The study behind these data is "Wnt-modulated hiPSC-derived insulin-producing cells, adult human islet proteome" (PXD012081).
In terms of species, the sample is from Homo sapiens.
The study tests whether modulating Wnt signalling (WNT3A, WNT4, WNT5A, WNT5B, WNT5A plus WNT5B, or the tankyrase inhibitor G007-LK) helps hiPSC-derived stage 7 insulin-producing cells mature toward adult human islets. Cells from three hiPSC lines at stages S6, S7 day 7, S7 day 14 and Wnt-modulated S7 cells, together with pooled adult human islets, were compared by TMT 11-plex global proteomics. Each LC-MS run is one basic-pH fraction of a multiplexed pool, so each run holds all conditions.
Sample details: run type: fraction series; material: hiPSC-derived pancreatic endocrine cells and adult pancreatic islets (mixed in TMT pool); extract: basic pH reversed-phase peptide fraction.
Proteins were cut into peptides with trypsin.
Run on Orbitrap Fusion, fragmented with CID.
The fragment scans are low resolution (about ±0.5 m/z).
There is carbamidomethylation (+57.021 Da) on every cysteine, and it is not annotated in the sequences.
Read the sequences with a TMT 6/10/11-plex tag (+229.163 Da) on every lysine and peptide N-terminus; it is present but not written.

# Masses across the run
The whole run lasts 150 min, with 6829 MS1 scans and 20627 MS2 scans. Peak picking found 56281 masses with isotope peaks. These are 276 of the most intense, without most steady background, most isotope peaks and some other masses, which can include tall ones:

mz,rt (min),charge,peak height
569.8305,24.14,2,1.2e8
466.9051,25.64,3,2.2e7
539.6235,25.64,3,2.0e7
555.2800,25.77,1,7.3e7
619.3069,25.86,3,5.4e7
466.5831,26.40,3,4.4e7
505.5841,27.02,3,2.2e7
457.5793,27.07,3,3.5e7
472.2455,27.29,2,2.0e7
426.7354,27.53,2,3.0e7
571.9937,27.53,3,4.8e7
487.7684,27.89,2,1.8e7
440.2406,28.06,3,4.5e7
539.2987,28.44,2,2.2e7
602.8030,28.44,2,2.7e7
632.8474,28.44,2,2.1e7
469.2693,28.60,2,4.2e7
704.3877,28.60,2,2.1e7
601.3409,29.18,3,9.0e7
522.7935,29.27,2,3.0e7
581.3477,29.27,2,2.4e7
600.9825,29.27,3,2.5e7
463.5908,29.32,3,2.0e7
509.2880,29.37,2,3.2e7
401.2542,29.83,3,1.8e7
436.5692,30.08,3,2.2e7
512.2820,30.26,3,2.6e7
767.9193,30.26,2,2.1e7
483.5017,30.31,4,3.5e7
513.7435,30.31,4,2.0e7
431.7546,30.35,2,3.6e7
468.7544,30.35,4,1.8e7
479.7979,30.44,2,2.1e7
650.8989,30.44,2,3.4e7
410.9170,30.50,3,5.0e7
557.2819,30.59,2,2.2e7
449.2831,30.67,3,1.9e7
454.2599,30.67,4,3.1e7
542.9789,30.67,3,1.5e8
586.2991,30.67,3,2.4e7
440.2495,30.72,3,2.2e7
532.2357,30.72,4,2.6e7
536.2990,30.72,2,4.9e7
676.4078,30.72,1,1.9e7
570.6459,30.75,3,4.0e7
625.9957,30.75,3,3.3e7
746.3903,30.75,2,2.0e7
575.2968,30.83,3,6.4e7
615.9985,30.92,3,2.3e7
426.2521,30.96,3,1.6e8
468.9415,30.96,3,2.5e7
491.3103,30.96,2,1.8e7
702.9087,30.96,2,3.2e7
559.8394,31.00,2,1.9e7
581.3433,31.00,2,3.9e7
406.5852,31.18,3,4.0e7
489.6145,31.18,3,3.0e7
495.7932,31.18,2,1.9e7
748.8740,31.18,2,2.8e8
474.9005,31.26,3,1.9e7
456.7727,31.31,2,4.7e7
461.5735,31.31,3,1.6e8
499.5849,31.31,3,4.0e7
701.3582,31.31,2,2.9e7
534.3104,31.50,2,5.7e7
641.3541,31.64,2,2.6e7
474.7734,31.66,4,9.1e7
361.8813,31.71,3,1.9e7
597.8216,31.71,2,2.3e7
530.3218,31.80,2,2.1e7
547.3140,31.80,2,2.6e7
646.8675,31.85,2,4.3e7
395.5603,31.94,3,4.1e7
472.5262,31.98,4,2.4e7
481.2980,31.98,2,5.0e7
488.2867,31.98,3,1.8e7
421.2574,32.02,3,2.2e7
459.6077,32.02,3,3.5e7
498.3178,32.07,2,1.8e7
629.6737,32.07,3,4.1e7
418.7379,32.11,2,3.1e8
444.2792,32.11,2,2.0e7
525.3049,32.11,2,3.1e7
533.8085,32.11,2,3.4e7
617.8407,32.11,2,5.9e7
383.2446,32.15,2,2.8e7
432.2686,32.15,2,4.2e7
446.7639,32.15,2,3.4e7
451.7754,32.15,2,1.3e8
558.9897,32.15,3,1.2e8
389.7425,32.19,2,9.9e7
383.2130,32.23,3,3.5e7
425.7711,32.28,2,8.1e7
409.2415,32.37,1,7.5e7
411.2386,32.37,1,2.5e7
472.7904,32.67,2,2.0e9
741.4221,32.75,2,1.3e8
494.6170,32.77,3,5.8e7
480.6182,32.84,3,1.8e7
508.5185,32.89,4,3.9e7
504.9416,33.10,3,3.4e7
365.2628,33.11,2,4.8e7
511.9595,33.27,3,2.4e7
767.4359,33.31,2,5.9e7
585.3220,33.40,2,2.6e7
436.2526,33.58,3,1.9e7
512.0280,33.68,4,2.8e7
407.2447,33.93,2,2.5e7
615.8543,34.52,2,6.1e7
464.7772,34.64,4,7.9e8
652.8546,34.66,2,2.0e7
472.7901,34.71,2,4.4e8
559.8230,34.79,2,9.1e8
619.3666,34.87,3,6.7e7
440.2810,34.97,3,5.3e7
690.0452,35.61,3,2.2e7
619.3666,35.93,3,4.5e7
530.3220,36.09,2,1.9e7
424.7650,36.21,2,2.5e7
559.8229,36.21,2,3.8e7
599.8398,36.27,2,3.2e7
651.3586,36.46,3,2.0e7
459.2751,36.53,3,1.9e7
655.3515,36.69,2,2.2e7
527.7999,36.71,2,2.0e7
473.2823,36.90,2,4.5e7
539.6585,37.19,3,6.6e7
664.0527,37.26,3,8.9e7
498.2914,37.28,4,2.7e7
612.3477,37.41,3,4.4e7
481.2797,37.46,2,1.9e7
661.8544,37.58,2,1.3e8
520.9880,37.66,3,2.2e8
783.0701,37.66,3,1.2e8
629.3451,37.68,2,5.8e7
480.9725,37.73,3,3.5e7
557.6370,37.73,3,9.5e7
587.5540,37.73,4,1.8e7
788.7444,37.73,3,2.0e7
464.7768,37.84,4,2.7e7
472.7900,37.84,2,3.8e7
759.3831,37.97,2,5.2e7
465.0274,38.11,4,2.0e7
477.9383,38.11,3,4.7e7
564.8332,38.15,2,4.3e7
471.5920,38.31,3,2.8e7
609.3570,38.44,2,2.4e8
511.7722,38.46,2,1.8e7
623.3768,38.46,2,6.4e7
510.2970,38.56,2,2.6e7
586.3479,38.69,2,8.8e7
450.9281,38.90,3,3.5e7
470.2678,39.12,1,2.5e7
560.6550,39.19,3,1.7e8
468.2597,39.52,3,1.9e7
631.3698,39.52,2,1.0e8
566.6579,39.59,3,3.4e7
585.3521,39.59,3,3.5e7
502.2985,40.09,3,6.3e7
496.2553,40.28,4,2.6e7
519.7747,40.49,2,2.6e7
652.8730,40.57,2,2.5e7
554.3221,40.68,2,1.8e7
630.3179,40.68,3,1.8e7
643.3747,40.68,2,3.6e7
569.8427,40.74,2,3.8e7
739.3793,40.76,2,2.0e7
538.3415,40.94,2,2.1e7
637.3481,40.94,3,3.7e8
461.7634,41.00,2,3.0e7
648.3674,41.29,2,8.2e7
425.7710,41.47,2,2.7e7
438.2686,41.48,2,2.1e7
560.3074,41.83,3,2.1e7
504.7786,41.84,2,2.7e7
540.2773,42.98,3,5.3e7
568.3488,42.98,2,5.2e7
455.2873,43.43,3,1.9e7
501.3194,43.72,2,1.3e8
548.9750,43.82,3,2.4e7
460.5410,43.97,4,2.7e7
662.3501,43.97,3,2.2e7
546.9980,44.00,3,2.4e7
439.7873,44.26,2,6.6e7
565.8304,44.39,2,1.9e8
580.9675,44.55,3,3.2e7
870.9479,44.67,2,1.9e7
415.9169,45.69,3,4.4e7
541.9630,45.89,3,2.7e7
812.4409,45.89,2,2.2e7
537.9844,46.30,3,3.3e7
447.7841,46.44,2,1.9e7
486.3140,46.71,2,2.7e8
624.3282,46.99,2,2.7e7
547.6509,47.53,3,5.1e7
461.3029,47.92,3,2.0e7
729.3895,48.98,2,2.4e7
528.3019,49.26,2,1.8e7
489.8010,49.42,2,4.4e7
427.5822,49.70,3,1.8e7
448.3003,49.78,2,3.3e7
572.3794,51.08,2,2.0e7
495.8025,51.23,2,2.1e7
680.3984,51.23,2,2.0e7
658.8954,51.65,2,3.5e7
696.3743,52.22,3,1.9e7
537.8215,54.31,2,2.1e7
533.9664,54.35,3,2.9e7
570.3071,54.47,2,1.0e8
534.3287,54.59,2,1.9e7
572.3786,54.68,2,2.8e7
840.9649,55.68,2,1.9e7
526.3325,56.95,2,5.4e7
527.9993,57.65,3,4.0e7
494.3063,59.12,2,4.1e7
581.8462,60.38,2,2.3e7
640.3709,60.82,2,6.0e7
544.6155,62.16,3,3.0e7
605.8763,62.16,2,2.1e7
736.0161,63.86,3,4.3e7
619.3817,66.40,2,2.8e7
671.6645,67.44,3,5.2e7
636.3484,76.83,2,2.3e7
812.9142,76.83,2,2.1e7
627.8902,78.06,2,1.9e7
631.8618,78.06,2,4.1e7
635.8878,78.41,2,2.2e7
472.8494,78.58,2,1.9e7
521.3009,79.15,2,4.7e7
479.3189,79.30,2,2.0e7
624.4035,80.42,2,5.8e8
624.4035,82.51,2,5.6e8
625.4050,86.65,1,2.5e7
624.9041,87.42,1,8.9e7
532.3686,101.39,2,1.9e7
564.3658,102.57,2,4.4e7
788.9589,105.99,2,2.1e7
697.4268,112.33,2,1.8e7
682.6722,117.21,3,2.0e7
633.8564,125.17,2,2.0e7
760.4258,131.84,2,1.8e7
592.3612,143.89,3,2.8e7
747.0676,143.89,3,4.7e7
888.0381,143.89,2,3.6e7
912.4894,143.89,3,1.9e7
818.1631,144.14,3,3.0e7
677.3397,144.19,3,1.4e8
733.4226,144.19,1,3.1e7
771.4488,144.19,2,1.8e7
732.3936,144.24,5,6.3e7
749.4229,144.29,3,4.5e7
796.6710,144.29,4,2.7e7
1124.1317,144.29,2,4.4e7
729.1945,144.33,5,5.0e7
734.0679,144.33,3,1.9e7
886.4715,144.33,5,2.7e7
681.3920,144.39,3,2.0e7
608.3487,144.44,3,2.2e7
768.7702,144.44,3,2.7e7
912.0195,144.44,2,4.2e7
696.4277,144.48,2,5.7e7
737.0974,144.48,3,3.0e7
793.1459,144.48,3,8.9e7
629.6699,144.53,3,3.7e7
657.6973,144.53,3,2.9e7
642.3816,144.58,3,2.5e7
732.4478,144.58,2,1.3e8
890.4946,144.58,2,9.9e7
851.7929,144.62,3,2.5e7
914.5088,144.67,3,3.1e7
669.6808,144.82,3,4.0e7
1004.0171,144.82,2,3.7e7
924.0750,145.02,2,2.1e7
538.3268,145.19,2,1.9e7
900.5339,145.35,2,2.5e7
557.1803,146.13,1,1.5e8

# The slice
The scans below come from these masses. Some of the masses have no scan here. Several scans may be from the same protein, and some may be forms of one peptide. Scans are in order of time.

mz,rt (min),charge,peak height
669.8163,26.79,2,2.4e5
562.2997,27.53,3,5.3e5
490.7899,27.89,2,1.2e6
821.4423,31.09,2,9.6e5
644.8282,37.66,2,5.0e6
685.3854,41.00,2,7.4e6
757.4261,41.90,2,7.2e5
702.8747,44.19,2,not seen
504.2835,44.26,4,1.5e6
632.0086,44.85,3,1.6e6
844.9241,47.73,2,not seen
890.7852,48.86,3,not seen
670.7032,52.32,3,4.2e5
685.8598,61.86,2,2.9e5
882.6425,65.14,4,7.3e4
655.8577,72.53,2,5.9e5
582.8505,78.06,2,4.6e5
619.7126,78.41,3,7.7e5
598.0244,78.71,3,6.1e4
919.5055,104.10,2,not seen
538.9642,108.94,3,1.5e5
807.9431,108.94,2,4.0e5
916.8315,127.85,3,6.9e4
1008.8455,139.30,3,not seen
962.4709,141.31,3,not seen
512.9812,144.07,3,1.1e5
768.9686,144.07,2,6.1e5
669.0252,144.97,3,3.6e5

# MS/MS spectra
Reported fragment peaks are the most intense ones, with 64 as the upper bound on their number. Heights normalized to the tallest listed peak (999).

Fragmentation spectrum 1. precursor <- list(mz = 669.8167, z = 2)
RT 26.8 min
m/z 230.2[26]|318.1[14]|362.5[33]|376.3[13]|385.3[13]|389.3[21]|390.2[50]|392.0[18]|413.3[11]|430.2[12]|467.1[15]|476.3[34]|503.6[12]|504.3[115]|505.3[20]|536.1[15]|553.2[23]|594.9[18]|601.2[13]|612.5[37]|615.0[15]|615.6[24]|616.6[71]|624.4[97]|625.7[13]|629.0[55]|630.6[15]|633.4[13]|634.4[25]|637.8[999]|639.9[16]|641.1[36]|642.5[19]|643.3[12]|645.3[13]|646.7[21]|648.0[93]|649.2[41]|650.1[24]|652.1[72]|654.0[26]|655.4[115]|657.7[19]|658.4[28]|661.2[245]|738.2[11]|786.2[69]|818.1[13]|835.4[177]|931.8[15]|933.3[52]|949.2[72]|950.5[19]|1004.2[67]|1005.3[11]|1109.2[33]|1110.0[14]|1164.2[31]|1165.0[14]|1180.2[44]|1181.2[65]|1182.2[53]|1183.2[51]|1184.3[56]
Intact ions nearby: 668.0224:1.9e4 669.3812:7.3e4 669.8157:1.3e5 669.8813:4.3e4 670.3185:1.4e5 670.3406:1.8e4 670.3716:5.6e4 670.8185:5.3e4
Fragment assignments: y4 553.2 | y7 +PGQ 835.4 | y8 +N 949.2 | b1 +C 390.2 | b2 +N 504.3 | b4 +PG 658.4 | b5 +Q 786.2 | b6 +F 933.3 | b7 +A 1004.2 | b4-NH3 641.1 | a2 476.3 | b2 isotope 505.3 | b7 isotope 1005.3
Ranked matches: {"CNPGQFACR": 0.99}
Protein: Integral membrane protein DGCR2/IDD (DGCR2, P98153)

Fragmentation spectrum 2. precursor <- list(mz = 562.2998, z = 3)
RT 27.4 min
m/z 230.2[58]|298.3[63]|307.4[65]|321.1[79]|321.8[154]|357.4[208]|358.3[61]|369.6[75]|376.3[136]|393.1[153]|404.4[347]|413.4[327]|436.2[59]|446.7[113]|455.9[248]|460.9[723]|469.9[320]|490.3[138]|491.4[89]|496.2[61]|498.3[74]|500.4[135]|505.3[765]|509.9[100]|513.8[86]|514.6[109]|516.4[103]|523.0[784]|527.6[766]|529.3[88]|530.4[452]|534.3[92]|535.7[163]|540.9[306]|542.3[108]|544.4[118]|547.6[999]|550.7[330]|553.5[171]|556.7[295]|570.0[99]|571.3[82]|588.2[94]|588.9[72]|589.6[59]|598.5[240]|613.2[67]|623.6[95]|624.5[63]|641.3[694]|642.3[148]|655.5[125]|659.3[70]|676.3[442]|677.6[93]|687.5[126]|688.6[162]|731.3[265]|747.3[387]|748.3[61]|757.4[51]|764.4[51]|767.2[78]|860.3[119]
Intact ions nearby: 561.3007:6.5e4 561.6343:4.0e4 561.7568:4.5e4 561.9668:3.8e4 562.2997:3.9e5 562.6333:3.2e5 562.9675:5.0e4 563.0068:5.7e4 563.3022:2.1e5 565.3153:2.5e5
Fragment assignments: y1 +K 376.3 | y2 +N 490.3 | y3 +G 547.6 | y4 +E 676.3 | y5 +A 747.3 | y6 +L 860.3 | y8++ +PS 523.0 | b3 +CNH 641.3 | b3++ 321.1 | b4++ +P 369.6 | b5++ +S 413.4 | b6++ +L 469.9 | b7++ +A 505.3 | b8++ +E 570.0 | b9++ +G 598.5 | b10++ +N 655.5 | y3-H2O 529.3 | y4-NH3 659.3 | b6-H2O++ 460.9 | b7-H2O++ 496.2 | a3 613.2 | b3 isotope 642.3 | y5 isotope 748.3
Ranked matches: {"CNHPSLAEGNK": 0.99}
Protein: Nucleolar protein 14 (NOP14, P78316)

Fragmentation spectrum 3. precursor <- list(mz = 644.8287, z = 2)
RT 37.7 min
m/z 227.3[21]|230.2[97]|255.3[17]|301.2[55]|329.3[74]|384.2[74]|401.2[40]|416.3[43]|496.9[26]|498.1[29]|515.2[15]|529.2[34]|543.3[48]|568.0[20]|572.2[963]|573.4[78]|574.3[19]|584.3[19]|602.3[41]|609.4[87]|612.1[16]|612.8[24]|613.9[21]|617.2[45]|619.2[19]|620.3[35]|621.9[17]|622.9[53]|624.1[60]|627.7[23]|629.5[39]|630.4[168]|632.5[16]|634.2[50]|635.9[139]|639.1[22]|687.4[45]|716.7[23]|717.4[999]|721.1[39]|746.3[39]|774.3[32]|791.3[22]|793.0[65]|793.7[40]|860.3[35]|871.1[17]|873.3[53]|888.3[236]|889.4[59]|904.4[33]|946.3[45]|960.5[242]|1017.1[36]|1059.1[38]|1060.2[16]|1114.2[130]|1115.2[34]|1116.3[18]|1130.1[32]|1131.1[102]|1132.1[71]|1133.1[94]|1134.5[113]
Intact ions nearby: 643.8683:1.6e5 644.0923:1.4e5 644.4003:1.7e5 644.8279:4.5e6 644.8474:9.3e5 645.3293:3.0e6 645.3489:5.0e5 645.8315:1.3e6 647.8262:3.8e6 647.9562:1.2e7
Fragment assignments: y3 +PER 401.2 | y5 +GN 572.2 | y6 +D 687.4 | y7 +W 873.3 | y8 +S 960.5 | b1 +V 329.3 | b2 +S 416.3 | b3 +W 602.3 | b4 +D 717.4 | b5 +G 774.3 | b6 +N 888.3 | b8 +PE 1114.2 | y3-NH3 384.2 | y4-NH3 498.1 | b3-H2O 584.3 | a1 301.2 | p-H2O++ 635.9 | y5 isotope 573.4 | b6 isotope 889.4 | b8 isotope 1115.2
Ranked matches: {"VSWDGNPER": 0.99}
Protein: Myelin protein zero-like protein 2 (MPZL2, O60487)

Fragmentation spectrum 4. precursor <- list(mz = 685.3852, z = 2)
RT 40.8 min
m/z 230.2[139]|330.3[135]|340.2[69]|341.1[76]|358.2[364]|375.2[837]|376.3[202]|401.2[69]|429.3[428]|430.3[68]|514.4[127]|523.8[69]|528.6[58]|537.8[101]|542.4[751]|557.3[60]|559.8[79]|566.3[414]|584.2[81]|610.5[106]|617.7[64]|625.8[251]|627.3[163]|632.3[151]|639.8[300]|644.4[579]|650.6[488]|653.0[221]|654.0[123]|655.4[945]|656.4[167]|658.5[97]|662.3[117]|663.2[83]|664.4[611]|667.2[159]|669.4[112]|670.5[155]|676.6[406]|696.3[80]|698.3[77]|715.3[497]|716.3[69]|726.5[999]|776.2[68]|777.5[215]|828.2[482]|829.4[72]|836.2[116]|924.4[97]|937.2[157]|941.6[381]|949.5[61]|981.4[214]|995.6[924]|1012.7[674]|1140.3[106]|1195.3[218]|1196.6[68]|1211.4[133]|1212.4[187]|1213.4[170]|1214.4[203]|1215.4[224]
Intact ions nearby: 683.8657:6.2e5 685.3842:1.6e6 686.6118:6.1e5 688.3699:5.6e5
Fragment assignments: y3 +AER 375.2 | y6 +PGD 644.4 | y7 +A 715.3 | y8 +I 828.2 | y9 +L 941.6 | y10 +A 1012.7 | b1 +Q 358.2 | b2 +A 429.3 | b3 +L 542.4 | b4 +I 655.4 | b5 +A 726.5 | b8 +PGD 995.6 | y7-NH3 698.3 | a1 330.3 | a2 401.2 | a3 514.4 | y6-NH3 or a4 627.3 | p-H2O++ 676.6 | y3 isotope 376.3 | b2 isotope 430.3 | b4 isotope 656.4 | y7 isotope 716.3 | y8 isotope 829.4
Ranked matches: {"QALIAPGDAER": 0.99}
Protein: Talin-2 (TLN2, Q9Y4G6)

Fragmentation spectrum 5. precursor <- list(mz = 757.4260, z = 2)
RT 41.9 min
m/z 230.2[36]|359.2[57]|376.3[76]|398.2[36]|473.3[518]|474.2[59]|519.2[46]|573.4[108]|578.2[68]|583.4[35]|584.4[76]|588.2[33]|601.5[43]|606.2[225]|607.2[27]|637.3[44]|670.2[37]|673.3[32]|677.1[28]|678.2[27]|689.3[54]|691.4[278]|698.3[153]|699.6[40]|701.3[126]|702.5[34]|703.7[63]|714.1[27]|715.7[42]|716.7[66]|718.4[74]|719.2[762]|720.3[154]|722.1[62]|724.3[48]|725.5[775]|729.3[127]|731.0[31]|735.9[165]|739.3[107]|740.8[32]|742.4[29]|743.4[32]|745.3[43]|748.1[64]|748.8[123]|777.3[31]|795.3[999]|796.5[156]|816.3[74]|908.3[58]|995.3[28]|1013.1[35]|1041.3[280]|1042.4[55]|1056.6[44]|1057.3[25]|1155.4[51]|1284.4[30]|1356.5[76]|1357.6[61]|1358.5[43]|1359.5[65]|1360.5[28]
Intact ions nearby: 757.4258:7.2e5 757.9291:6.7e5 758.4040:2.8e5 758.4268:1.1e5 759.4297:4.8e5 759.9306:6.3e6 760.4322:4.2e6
Fragment assignments: y1 +K 376.3 | y2 +P 473.3 | y3 +Q 601.5 | y4 +P 698.3 | y5 +P 795.3 | y5++ 398.2 | b2 +EC 519.2 | b3 +S 606.2 | b4 +L 719.2 | b5 +P 816.3 | b7 +PQ 1041.3 | y3-H2O 583.4 | b3-H2O 588.2 | b4-H2O 701.3 | y2 isotope 474.2 | b3 isotope 607.2 | b4-H2O isotope 702.5 | b4 isotope 720.3 | y5 isotope 796.5 | b7 isotope 1042.4
Ranked matches: {"ECSLPPQPK": 0.99}
Protein: Protein lin-28 homolog B (LIN28B, Q6ZN17)

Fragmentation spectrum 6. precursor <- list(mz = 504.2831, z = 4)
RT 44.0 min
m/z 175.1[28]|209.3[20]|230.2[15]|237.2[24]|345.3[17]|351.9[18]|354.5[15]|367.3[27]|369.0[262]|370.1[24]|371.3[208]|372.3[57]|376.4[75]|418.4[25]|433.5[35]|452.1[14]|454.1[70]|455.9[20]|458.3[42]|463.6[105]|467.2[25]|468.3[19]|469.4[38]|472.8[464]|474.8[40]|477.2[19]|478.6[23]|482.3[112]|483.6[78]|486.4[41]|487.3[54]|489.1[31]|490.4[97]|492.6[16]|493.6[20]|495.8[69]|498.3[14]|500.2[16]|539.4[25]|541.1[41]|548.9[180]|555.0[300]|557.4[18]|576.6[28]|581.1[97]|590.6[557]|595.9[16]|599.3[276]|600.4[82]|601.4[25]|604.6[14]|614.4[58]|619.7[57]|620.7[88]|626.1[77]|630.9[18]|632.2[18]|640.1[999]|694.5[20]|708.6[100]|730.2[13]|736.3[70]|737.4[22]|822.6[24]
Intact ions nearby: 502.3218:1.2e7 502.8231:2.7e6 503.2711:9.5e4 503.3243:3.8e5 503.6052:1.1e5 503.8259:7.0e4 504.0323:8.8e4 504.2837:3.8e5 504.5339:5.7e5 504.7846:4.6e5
Fragment assignments: y1 +R 175.1 | y3 +PV 371.3 | y5 +VE 599.3 | y6 +H 736.3 | y6++ 369.0 | y7++ +V 418.4 | b4++ 490.4 | b5++ +E 555.0 | b6++ +A 590.6 | b7++ +V 640.1 | b8++ +H 708.6 | b8+++ 472.8 | b10++ +VE 822.6 | b10+++ 548.9 | y4-H2O 482.3 | y3 isotope 372.3 | y5 isotope 600.4 | y6 isotope 737.4
Ranked matches: {"DKYNEAVHVEPVR": 0.99}
Protein: Protein Wnt-7a (WNT7A, O00755)

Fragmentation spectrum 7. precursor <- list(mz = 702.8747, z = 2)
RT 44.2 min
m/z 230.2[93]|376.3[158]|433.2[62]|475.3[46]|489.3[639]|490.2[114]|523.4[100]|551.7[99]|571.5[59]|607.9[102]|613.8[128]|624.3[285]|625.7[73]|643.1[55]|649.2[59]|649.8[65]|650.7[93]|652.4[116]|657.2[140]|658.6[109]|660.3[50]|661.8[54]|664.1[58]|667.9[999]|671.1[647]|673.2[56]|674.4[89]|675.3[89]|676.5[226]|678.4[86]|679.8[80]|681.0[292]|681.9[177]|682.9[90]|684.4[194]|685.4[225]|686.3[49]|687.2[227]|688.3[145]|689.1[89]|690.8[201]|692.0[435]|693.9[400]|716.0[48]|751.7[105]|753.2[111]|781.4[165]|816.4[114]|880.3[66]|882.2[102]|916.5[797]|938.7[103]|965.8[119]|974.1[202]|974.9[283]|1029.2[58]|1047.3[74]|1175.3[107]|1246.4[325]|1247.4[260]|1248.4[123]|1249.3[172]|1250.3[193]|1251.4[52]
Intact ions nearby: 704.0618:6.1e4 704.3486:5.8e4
Fragment assignments: y1 +K 376.3 | y2 +F 523.4 | y5 +YET 916.5 | b3 +GSD 489.3 | b4 +Y 652.4 | b5 +E 781.4 | p-H2O++ 693.9 | b3 isotope 490.2
Ranked matches: {"GSDYETFK": 0.99}
Protein: All-trans-retinol 13,14-reductase (RETSAT, Q6NUM9)

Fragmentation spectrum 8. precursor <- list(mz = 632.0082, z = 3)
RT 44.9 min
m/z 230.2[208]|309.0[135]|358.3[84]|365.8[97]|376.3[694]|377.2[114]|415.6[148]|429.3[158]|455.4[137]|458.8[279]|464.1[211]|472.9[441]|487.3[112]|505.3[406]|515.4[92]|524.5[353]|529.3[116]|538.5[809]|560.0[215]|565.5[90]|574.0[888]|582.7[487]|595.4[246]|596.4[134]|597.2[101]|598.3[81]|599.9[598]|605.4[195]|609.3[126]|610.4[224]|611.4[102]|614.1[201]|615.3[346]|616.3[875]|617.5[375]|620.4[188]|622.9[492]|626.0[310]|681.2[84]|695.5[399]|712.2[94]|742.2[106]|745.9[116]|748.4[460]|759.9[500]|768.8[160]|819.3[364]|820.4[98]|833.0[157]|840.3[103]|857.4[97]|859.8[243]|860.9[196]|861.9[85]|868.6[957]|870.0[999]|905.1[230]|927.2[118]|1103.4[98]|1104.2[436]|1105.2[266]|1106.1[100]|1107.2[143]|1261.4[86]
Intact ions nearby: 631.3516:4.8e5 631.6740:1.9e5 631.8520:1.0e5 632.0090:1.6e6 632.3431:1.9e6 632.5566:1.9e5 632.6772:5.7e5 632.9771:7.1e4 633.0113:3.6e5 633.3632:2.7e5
Fragment assignments: y1 +K 376.3 | y2 +E 505.3 | y4 +DQ 748.4 | y5 +A 819.3 | b2 +TR 487.3 | b3 +E 616.3 | b5 +LQ 857.4 | b5++ 429.3 | b6++ +S 472.9 | b7++ +M 538.5 | b8++ +A 574.0 | b10++ +DQ 695.5 | b11++ +E 759.9 | y1-H2O 358.3 | b7-H2O++ 529.3 | p-H2O+++ 626.0 | y1 isotope 377.2 | b3 isotope 617.5 | y5 isotope 820.4
Ranked matches: {"TRELQSMADQEK": 0.99}
Protein: Pyrroline-5-carboxylate reductase 2 (PYCR2, Q96C36)

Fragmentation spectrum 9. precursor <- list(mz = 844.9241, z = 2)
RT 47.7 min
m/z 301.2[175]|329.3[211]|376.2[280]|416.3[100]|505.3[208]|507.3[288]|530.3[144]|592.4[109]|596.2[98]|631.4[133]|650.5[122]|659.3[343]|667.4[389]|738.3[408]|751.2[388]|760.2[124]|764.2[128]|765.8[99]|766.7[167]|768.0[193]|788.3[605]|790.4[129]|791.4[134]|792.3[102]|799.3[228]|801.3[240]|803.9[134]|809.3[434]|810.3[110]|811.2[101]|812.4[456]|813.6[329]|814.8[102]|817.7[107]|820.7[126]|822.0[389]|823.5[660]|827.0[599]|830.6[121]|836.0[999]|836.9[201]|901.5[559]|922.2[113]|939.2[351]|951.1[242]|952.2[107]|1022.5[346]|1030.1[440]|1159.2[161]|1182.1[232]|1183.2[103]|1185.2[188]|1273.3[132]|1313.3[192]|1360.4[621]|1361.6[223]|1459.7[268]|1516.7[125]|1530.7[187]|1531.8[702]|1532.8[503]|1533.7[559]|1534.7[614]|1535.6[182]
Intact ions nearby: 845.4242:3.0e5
Fragment assignments: y1 +K 376.2 | y2 +M 507.3 | y3 +C 667.4 | y4 +A 738.3 | y5 +Y 901.5 | y6 +E 1030.1 | y8 +NE 1273.3 | y9 +S 1360.4 | b1 +V 329.3 | b2 +S 416.3 | b3 +N 530.3 | b4 +E 659.3 | b5 +E 788.3 | b7 +YA 1022.5 | a1 301.2 | a4 631.4 | p-H2O++ 836.0
Ranked matches: {"VSNEEYACMK": 0.99}
Protein: Nuclear receptor subfamily 6 group A member 1 (NR6A1, Q15406)

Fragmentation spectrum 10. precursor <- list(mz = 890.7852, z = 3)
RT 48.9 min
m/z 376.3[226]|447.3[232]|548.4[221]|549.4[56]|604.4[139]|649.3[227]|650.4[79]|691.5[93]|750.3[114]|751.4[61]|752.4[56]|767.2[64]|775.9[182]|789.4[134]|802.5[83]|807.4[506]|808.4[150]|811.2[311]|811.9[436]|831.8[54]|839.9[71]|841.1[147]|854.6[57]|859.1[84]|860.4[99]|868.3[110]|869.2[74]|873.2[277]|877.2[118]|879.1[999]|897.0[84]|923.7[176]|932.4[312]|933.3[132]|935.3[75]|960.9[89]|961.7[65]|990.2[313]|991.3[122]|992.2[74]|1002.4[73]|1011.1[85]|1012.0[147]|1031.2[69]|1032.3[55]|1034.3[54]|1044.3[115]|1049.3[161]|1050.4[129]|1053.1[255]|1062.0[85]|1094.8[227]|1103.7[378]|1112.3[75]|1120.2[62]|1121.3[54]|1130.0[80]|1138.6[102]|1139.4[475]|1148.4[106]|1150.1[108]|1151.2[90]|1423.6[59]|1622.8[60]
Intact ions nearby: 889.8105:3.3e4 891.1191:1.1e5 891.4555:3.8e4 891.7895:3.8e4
Fragment assignments: y2 +AK 447.3 | y3 +T 548.4 | y4 +T 649.3 | y5 +T 750.3 | y6 +G 807.4 | y8 +GA 935.3 | y16++ 841.1 | y20++ 1034.3 | b4 604.4 | b5 +S 691.5 | b7 +GE 877.2 | b13++ 775.9 | b14++ +A 811.2 | b15++ +G 839.9 | b16++ +G 868.3 | b17++ +G 897.0 | b18++ +A 932.4 | b19++ +G 960.9 | b20++ +T 1012.0 | b21++ +T 1062.0 | b22++ +T 1112.3 | b23++ +A 1148.4 | y6-H2O 789.4 | b14-H2O++ 802.5 | b20-H2O++ 1002.4 | b21-H2O++ 1053.1 | b22-H2O++ 1103.7 | b23-H2O++ 1139.4 | y1 or a2 376.3 | y7-H2O or b7-NH3 860.4 | y19++ or b8 990.2 | y3 isotope 549.4 | y4 isotope 650.4 | y5 isotope 751.4 | y6 isotope 808.4
Ranked matches: {"SSSISGEICGSQQAGGGAGTTTAK": 0.99}
Protein: Regulating synaptic membrane exocytosis protein 3 (RIMS3, Q9UJD0)

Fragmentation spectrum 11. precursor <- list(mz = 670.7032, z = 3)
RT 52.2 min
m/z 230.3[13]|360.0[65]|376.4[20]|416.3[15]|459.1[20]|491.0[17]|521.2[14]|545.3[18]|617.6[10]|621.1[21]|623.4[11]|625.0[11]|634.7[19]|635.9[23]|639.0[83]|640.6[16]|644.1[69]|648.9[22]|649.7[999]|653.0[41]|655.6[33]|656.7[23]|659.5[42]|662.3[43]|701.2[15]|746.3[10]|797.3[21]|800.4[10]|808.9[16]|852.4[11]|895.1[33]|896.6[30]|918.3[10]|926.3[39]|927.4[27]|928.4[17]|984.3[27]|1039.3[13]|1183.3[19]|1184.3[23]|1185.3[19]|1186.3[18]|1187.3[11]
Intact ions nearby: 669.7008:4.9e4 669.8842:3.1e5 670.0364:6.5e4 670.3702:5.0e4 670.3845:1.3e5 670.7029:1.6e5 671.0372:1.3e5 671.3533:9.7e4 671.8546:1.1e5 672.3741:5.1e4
Fragment assignments: y4++ 360.0 | y9++ 655.6
Ranked matches: {"TLQEVTEM[+15.9949]DSVKR": 0.90}
Protein: Epiplakin (EPPK1, P58107)

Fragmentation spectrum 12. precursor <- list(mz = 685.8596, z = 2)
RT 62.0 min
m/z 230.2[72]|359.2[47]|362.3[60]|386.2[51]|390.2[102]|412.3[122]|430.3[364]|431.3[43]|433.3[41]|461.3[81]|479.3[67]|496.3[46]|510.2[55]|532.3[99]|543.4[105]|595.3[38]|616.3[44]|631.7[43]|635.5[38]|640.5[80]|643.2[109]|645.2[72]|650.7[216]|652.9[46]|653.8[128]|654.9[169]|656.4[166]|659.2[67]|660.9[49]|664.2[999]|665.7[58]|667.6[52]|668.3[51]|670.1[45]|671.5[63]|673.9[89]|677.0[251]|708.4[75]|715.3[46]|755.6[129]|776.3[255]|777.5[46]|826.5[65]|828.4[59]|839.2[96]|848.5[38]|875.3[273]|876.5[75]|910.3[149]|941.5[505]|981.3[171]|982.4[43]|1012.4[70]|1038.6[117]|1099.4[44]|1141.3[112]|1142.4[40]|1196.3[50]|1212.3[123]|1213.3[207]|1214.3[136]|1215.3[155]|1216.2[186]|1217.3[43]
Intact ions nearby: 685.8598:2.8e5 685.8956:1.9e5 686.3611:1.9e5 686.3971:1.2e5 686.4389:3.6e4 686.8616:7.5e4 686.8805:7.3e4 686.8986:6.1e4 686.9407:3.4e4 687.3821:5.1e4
Fragment assignments: y4 496.3 | y5 +V 595.3 | y6 +L 708.4 | y7 +M 839.2 | y8 +A 910.3 | y9 +A 981.3 | b1 +C 390.2 | b2 +A 461.3 | b3 +A 532.3 | b5 +ML 776.3 | b6 +V 875.3 | b7 +Y 1038.6 | y4-NH3 479.3 | b4-H2O 645.2 | a1 362.3 | a2 433.3 | p-H2O++ 677.0 | b6 isotope 876.5 | y9 isotope 982.4
Ranked matches: {"CAAMLVYGTR": 0.99}
Protein: Cleavage and polyadenylation specificity factor subunit 1 (CPSF1, Q10570)

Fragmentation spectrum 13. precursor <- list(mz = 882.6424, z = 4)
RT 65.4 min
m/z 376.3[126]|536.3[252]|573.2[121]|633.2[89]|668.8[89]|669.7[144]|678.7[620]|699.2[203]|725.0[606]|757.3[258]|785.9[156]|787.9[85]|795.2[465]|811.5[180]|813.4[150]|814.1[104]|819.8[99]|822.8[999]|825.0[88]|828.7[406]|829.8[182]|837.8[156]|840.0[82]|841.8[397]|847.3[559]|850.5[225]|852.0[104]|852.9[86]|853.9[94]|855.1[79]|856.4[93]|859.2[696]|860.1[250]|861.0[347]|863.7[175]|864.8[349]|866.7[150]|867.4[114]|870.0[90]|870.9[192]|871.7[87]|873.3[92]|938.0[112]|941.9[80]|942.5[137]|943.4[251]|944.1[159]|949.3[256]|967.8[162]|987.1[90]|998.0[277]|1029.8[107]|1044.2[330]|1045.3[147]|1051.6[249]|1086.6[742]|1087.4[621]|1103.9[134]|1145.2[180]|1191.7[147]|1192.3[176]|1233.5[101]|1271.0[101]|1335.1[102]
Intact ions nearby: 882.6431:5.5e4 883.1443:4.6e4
Fragment assignments: y2 +CK 536.3 | y3 +Y 699.2 | y4 +C 859.2 | y5 +Q 987.1 | y6 +G 1044.2 | y7 +T 1145.2 | y7++ 573.2 | y14++ 942.5 | b12++ 822.8 | b15++ +PGV 949.3 | b15+++ 633.2 | b17++ +CD 1086.6 | b17+++ 725.0 | b18+++ +P 757.3 | b19++ +L 1192.3 | b19+++ 795.2 | b20+++ +T 828.7 | b21++ +G 1271.0 | b22++ +Q 1335.1 | b25+++ +CYC 1051.6 | b20-H2O++ 1233.5 | y4 isotope 860.1 | y6 isotope 1045.3
Ranked matches: {"CRPCDCHEAGTAPGVCDPLTGQCYCK": 0.99}
Protein: Laminin subunit alpha-5 (LAMA5, O15230)

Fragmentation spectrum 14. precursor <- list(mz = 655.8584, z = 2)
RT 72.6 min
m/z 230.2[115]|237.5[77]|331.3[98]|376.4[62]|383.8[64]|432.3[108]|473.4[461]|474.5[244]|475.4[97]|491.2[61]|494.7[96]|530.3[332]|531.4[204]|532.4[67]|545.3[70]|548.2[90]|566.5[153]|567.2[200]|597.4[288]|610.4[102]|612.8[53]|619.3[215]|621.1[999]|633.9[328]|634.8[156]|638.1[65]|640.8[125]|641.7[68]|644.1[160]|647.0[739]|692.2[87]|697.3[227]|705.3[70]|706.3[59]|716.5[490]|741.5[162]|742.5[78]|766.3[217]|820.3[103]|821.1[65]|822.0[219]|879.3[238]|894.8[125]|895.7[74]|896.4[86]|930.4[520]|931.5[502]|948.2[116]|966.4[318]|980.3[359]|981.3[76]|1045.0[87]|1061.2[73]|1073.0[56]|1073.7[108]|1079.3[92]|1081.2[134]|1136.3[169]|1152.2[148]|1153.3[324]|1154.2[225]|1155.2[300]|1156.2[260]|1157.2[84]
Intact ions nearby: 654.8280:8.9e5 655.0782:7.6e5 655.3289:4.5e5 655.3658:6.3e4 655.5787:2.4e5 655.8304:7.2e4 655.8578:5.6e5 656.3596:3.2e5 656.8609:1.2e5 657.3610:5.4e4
Fragment assignments: y4 432.3 | y5 +L 545.3 | y6 +F 692.2 | y7 +Q 820.3 | y8 +C 980.3 | b1 +T 331.3 | b2 +C 491.2 | b3 +Q 619.3 | b4 +F 766.3 | b5 +L 879.3 | b6 +S 966.4 | b7 +I 1079.3 | b8 +G 1136.3 | b6-H2O 948.2 | p-H2O++ 647.0 | y8 isotope 981.3
Ranked matches: {"TCQFLSIGR": 0.99}
Protein: Required for meiotic nuclear division protein 1 homolog (RMND1, Q9NWS8)

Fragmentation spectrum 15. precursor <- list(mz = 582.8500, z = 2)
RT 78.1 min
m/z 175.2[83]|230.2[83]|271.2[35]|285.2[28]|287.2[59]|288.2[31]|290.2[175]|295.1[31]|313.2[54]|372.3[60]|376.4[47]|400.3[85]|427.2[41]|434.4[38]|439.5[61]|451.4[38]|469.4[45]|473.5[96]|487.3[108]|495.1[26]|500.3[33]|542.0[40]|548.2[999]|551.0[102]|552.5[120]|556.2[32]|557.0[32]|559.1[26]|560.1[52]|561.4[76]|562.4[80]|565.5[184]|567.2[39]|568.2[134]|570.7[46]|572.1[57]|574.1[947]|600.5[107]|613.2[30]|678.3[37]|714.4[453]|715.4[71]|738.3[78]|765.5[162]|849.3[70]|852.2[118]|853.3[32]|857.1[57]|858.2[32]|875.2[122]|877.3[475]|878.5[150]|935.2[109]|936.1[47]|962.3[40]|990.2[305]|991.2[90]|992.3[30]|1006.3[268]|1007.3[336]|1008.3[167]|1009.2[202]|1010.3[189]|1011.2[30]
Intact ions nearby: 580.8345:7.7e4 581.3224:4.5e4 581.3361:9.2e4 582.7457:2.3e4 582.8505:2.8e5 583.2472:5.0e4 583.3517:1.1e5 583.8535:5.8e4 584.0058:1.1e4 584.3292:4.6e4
Fragment assignments: y1 +R 175.2 | y2 +I 288.2 | y3 +Y 451.4 | y4 +N 565.5 | y5 +L 678.3 | y6 +S 765.5 | y7 +L 878.5 | b1 +G 287.2 | b2 +L 400.3 | b3 +S 487.3 | b4 +L 600.5 | b5 +N 714.4 | y2-NH3 271.2 | b3-H2O 469.4 | a2 372.3 | p-H2O++ 574.1 | b5 isotope 715.4
Ranked matches: {"GLSLNYIR": 0.99}
Protein: Solute carrier family 25 member 16 (SLC25A16, P16260)

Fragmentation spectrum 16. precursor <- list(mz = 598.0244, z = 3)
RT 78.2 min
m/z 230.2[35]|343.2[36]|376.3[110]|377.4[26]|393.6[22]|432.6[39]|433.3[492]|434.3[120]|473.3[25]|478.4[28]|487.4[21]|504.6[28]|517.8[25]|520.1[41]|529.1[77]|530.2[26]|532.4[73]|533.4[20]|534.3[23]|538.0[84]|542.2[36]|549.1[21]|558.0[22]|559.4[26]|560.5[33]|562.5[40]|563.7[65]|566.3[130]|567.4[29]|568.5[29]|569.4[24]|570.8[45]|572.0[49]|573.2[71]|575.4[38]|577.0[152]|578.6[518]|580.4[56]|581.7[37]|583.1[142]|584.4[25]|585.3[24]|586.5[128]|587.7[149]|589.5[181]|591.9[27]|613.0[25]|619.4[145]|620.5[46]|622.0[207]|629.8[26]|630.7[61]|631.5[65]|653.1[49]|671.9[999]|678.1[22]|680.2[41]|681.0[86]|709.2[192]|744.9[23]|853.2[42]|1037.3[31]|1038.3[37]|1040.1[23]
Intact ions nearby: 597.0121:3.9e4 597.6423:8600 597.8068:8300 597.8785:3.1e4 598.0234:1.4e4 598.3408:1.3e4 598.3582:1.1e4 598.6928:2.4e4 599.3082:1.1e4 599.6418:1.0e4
Fragment assignments: y1 +K 376.3 | y2 +G 433.3 | y3 +V 532.4 | y4 +S 619.4 | b9++ 538.0 | b10++ +V 587.7 | b10-H2O++ 578.6 | b11-H2O++ 622.0 | b13++ or y13-H2O++ 709.2 | y1 isotope 377.4 | y2 isotope 434.3 | y3 isotope 533.4 | y4 isotope 620.5
Ranked matches: {"QALSTATATVSVGK": 0.90}
Protein: Epiplakin (EPPK1, P58107)

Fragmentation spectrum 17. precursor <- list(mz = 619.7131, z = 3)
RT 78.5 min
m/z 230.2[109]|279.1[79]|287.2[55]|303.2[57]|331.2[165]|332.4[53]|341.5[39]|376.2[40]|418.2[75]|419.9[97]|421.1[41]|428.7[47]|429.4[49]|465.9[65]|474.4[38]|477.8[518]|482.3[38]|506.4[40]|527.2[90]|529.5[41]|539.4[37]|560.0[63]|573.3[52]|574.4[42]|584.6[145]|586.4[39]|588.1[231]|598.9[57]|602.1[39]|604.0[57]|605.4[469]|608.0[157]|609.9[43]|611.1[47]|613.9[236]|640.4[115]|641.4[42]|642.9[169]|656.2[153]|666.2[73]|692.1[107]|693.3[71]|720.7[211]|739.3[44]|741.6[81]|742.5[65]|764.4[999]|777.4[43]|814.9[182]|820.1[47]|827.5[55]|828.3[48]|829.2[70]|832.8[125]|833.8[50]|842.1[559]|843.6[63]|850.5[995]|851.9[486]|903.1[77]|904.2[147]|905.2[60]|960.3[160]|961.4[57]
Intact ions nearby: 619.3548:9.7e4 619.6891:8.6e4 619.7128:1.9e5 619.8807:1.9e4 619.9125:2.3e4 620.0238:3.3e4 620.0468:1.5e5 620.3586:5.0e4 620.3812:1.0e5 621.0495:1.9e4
Fragment assignments: y3 +NER 418.2 | y11++ 764.4 | b1 +T 331.2 | b3 +PV 527.2 | b4 +I 640.4 | b5 +V 739.3 | b7++ +TL 477.8 | b8++ +K 656.2 | b9++ +E 720.7 | b10++ +N 777.4 | b11++ +E 842.1 | a1 303.2 | p-H2O+++ 613.9 | b4 isotope 641.4
Ranked matches: {"TPVIVTLKENER": 0.99}
Protein: Hypoxia up-regulated protein 1 (HYOU1, Q9Y4L1)

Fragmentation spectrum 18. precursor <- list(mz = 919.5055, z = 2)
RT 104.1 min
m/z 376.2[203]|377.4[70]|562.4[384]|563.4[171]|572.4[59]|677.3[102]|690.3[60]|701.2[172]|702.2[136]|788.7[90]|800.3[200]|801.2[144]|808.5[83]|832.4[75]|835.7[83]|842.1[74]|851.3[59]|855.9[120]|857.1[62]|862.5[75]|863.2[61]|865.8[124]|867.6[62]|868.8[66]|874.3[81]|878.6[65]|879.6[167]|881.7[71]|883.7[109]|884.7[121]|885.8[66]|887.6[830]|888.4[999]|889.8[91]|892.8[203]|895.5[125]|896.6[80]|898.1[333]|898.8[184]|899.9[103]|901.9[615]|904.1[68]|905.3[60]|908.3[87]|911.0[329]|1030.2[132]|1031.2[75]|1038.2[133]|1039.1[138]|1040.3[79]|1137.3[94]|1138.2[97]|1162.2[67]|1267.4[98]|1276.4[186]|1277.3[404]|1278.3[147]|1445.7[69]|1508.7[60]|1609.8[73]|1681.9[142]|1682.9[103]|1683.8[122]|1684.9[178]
Fragment assignments: y1 +K 376.2 | y3 +SV 562.4 | y4 +D 677.3 | y5 +M 808.5 | y7 +TE 1038.2 | y8 +V 1137.3 | b3 +TLQ 572.4 | b4 +E 701.2 | b5 +V 800.3 | b7 +TE 1030.2 | b9 +MD 1276.4 | b11-NH3 1445.7 | y1 isotope 377.4 | y3 isotope 563.4 | b7 isotope 1031.2
Ranked matches: {"TLQEVTEMDSVK": 0.99}
Protein: Epiplakin (EPPK1, P58107)

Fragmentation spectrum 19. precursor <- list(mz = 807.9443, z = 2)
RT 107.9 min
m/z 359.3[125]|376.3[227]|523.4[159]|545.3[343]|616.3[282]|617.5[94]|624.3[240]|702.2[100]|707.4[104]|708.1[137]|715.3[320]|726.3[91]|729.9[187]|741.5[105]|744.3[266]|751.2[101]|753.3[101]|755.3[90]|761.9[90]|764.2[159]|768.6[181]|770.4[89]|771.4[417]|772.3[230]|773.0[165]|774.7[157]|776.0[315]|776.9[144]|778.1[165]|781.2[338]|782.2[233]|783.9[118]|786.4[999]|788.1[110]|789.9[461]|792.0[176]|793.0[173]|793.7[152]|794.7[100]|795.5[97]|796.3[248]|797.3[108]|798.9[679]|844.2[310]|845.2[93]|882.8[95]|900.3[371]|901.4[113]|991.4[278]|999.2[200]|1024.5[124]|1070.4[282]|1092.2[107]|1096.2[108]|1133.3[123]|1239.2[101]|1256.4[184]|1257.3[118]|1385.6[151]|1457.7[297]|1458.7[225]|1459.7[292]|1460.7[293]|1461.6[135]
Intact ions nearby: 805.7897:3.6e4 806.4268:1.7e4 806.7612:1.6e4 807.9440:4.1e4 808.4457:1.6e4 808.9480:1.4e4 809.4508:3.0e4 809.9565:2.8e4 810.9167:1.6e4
Fragment assignments: y1 +K 376.3 | y2 +F 523.4 | y3 +T 624.3 | y4 +F 771.4 | y5 +E 900.3 | y7 +AV 1070.4 | y9 +GE 1256.4 | b3 +EGE 545.3 | b4 +A 616.3 | b5 +V 715.3 | b6 +E 844.2 | b7 +F 991.4 | y4-H2O 753.3 | b1 or y1-NH3 359.3 | p-H2O++ 798.9 | y4 isotope 772.3 | b6 isotope 845.2 | y5 isotope 901.4 | y9 isotope 1257.3
Ranked matches: {"EGEAVEFTFK": 0.99}
Protein: Protein lin-28 homolog A (LIN28A, Q9H9Z2)

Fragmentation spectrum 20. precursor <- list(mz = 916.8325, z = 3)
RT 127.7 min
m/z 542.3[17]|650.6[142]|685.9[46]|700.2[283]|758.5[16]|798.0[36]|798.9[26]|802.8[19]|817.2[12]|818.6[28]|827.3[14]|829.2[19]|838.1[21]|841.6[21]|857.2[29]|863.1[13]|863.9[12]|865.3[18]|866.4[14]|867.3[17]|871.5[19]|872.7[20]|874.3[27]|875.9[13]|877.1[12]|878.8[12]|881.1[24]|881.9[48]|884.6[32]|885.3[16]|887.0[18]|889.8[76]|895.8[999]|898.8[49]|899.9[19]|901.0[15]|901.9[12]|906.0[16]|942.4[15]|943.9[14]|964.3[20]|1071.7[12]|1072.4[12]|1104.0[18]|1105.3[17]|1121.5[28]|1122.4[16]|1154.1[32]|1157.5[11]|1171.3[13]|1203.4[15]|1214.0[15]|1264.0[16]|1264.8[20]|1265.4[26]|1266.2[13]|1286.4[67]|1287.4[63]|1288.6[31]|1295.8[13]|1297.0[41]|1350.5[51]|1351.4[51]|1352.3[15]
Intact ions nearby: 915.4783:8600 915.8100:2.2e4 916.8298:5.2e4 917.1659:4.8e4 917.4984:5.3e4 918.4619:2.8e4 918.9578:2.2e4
Fragment assignments: y7 881.1 | y12 1350.5 | b8++ 650.6 | b9++ +V 700.2 | b11++ +PV 798.0 | b12++ +S 841.6 | y14-NH3++ 895.8 | y12 isotope 1351.4
Ranked matches: {"NVVSEALKVPVSEGCSQALM[+15.9949]R": 0.99}
Protein: Glypican-2 (GPC2, Q8N158)

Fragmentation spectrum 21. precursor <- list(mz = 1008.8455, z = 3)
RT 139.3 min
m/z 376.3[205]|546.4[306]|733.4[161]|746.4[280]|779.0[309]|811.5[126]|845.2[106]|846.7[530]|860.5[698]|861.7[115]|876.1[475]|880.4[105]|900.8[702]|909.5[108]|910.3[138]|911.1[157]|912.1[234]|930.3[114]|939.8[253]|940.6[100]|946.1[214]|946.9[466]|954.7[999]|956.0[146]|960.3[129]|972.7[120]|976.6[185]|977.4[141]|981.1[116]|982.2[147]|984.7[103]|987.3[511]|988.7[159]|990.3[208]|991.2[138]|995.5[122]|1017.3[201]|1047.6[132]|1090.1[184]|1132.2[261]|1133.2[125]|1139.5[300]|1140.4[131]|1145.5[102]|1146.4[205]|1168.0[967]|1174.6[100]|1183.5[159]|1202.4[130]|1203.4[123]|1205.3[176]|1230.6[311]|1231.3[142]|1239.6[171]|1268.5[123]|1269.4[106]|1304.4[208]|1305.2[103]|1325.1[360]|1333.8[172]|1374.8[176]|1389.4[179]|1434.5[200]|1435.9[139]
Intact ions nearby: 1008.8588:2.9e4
Fragment assignments: none
Ranked matches: no confident match

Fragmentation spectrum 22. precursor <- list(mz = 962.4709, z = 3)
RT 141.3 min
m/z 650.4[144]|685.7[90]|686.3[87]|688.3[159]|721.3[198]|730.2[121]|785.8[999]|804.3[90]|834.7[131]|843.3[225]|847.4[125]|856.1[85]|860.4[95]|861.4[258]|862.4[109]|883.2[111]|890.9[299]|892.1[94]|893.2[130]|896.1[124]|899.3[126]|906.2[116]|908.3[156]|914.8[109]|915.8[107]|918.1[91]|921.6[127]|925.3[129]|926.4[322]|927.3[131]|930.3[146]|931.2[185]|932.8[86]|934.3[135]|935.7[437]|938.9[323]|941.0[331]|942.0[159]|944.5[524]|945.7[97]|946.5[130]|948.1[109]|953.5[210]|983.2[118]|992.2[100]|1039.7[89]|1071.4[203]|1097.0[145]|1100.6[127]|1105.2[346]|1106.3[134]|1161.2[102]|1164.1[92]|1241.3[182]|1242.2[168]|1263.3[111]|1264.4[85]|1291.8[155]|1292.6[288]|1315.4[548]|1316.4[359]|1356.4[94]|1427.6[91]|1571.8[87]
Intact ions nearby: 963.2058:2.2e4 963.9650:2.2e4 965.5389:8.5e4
Fragment assignments: y11 1105.2 | y13 +PL 1315.4 | b4 730.2 | b5 +L 843.3 | b7 +PM 1071.4 | b9++ +PM 650.4 | b10++ +A 685.7 | b11++ +A 721.3 | b12++ +E 785.8 | b13++ +P 834.7 | b14++ +L 890.9 | b24++ 1356.4 | b15-H2O++ 930.3 | y11 isotope 1106.3 | y13 isotope 1316.4
Ranked matches: {"EAYHLPMPMAAEPLPSSSVSGEEAR": 0.99}
Protein: Histone-lysine N-methyltransferase SETD1A (SETD1A, O15047)

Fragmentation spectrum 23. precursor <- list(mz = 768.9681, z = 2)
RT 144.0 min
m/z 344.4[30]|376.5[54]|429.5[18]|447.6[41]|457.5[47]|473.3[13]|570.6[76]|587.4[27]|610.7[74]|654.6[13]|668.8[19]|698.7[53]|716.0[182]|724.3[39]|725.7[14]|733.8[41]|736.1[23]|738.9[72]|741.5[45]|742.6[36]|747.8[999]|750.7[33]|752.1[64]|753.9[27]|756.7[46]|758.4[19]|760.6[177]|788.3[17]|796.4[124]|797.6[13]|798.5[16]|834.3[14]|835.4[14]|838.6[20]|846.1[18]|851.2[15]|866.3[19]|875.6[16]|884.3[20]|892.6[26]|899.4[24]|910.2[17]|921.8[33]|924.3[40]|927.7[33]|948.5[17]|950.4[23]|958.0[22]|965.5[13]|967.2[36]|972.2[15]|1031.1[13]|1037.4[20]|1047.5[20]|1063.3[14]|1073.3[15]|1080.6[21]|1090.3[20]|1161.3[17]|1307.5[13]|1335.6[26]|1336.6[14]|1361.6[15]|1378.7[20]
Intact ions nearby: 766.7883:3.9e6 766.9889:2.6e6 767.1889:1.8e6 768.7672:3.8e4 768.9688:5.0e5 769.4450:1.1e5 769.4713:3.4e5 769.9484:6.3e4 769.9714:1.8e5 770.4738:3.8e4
Fragment assignments: y1 +K 376.5 | y2 +A 447.6 | b1 +N 344.4 | b2 +L 457.5 | b3 +L 570.6 | b4 +Y 733.8
Ranked matches: {"NLLYLM[+15.9949]PAK": 0.95}
Protein: Interleukin-18 receptor 1 (IL18R1, Q13478)

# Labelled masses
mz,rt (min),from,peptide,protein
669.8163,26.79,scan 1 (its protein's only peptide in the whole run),CNPGQFACR,DGCR2 (rests on one peptide)
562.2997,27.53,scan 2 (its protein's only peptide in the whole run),CNHPSLAEGNK,NOP14 (rests on one peptide)
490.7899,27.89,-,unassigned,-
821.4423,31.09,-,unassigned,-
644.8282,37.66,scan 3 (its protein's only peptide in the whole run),VSWDGNPER,MPZL2 (rests on one peptide)
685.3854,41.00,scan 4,QALIAPGDAER,TLN2
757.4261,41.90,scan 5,ECSLPPQPK,LIN28B
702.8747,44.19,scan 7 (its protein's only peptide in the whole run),GSDYETFK,RETSAT (rests on one peptide)
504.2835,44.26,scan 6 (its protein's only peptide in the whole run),DKYNEAVHVEPVR,WNT7A (rests on one peptide)
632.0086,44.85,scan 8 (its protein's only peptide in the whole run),TRELQSMADQEK,PYCR2 (rests on one peptide)
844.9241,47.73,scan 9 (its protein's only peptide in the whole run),VSNEEYACMK,NR6A1 (rests on one peptide)
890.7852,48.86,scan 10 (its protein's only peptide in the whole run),SSSISGEICGSQQAGGGAGTTTAK,RIMS3 (rests on one peptide)
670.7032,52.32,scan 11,TLQEVTEM[+15.9949]DSVKR,EPPK1
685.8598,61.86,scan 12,CAAMLVYGTR,CPSF1
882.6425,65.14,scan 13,CRPCDCHEAGTAPGVCDPLTGQCYCK,LAMA5
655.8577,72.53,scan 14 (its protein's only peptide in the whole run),TCQFLSIGR,RMND1 (rests on one peptide)
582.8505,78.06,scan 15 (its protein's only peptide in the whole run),GLSLNYIR,SLC25A16 (rests on one peptide)
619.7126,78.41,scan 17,TPVIVTLKENER,HYOU1
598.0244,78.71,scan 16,QALSTATATVSVGK,EPPK1
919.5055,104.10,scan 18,TLQEVTEMDSVK,EPPK1
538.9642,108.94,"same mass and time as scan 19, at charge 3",EGEAVEFTFK,LIN28A
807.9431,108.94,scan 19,EGEAVEFTFK,LIN28A
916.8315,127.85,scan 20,NVVSEALKVPVSEGCSQALM[+15.9949]R,GPC2
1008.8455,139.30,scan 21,unassigned,-
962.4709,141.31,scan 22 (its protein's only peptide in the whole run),EAYHLPMPMAAEPLPSSSVSGEEAR,SETD1A (rests on one peptide)
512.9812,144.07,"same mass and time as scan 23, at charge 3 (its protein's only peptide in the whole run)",NLLYLM[+15.9949]PAK,IL18R1 (rests on one peptide)
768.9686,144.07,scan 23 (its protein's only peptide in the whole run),NLLYLM[+15.9949]PAK,IL18R1 (rests on one peptide)
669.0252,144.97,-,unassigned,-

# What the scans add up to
- Scans 11, 16 and 18: 3 peptides of Epiplakin (EPPK1, P58107). These scans cover residues 489-502 and 2742-2754 of its 5088 residues.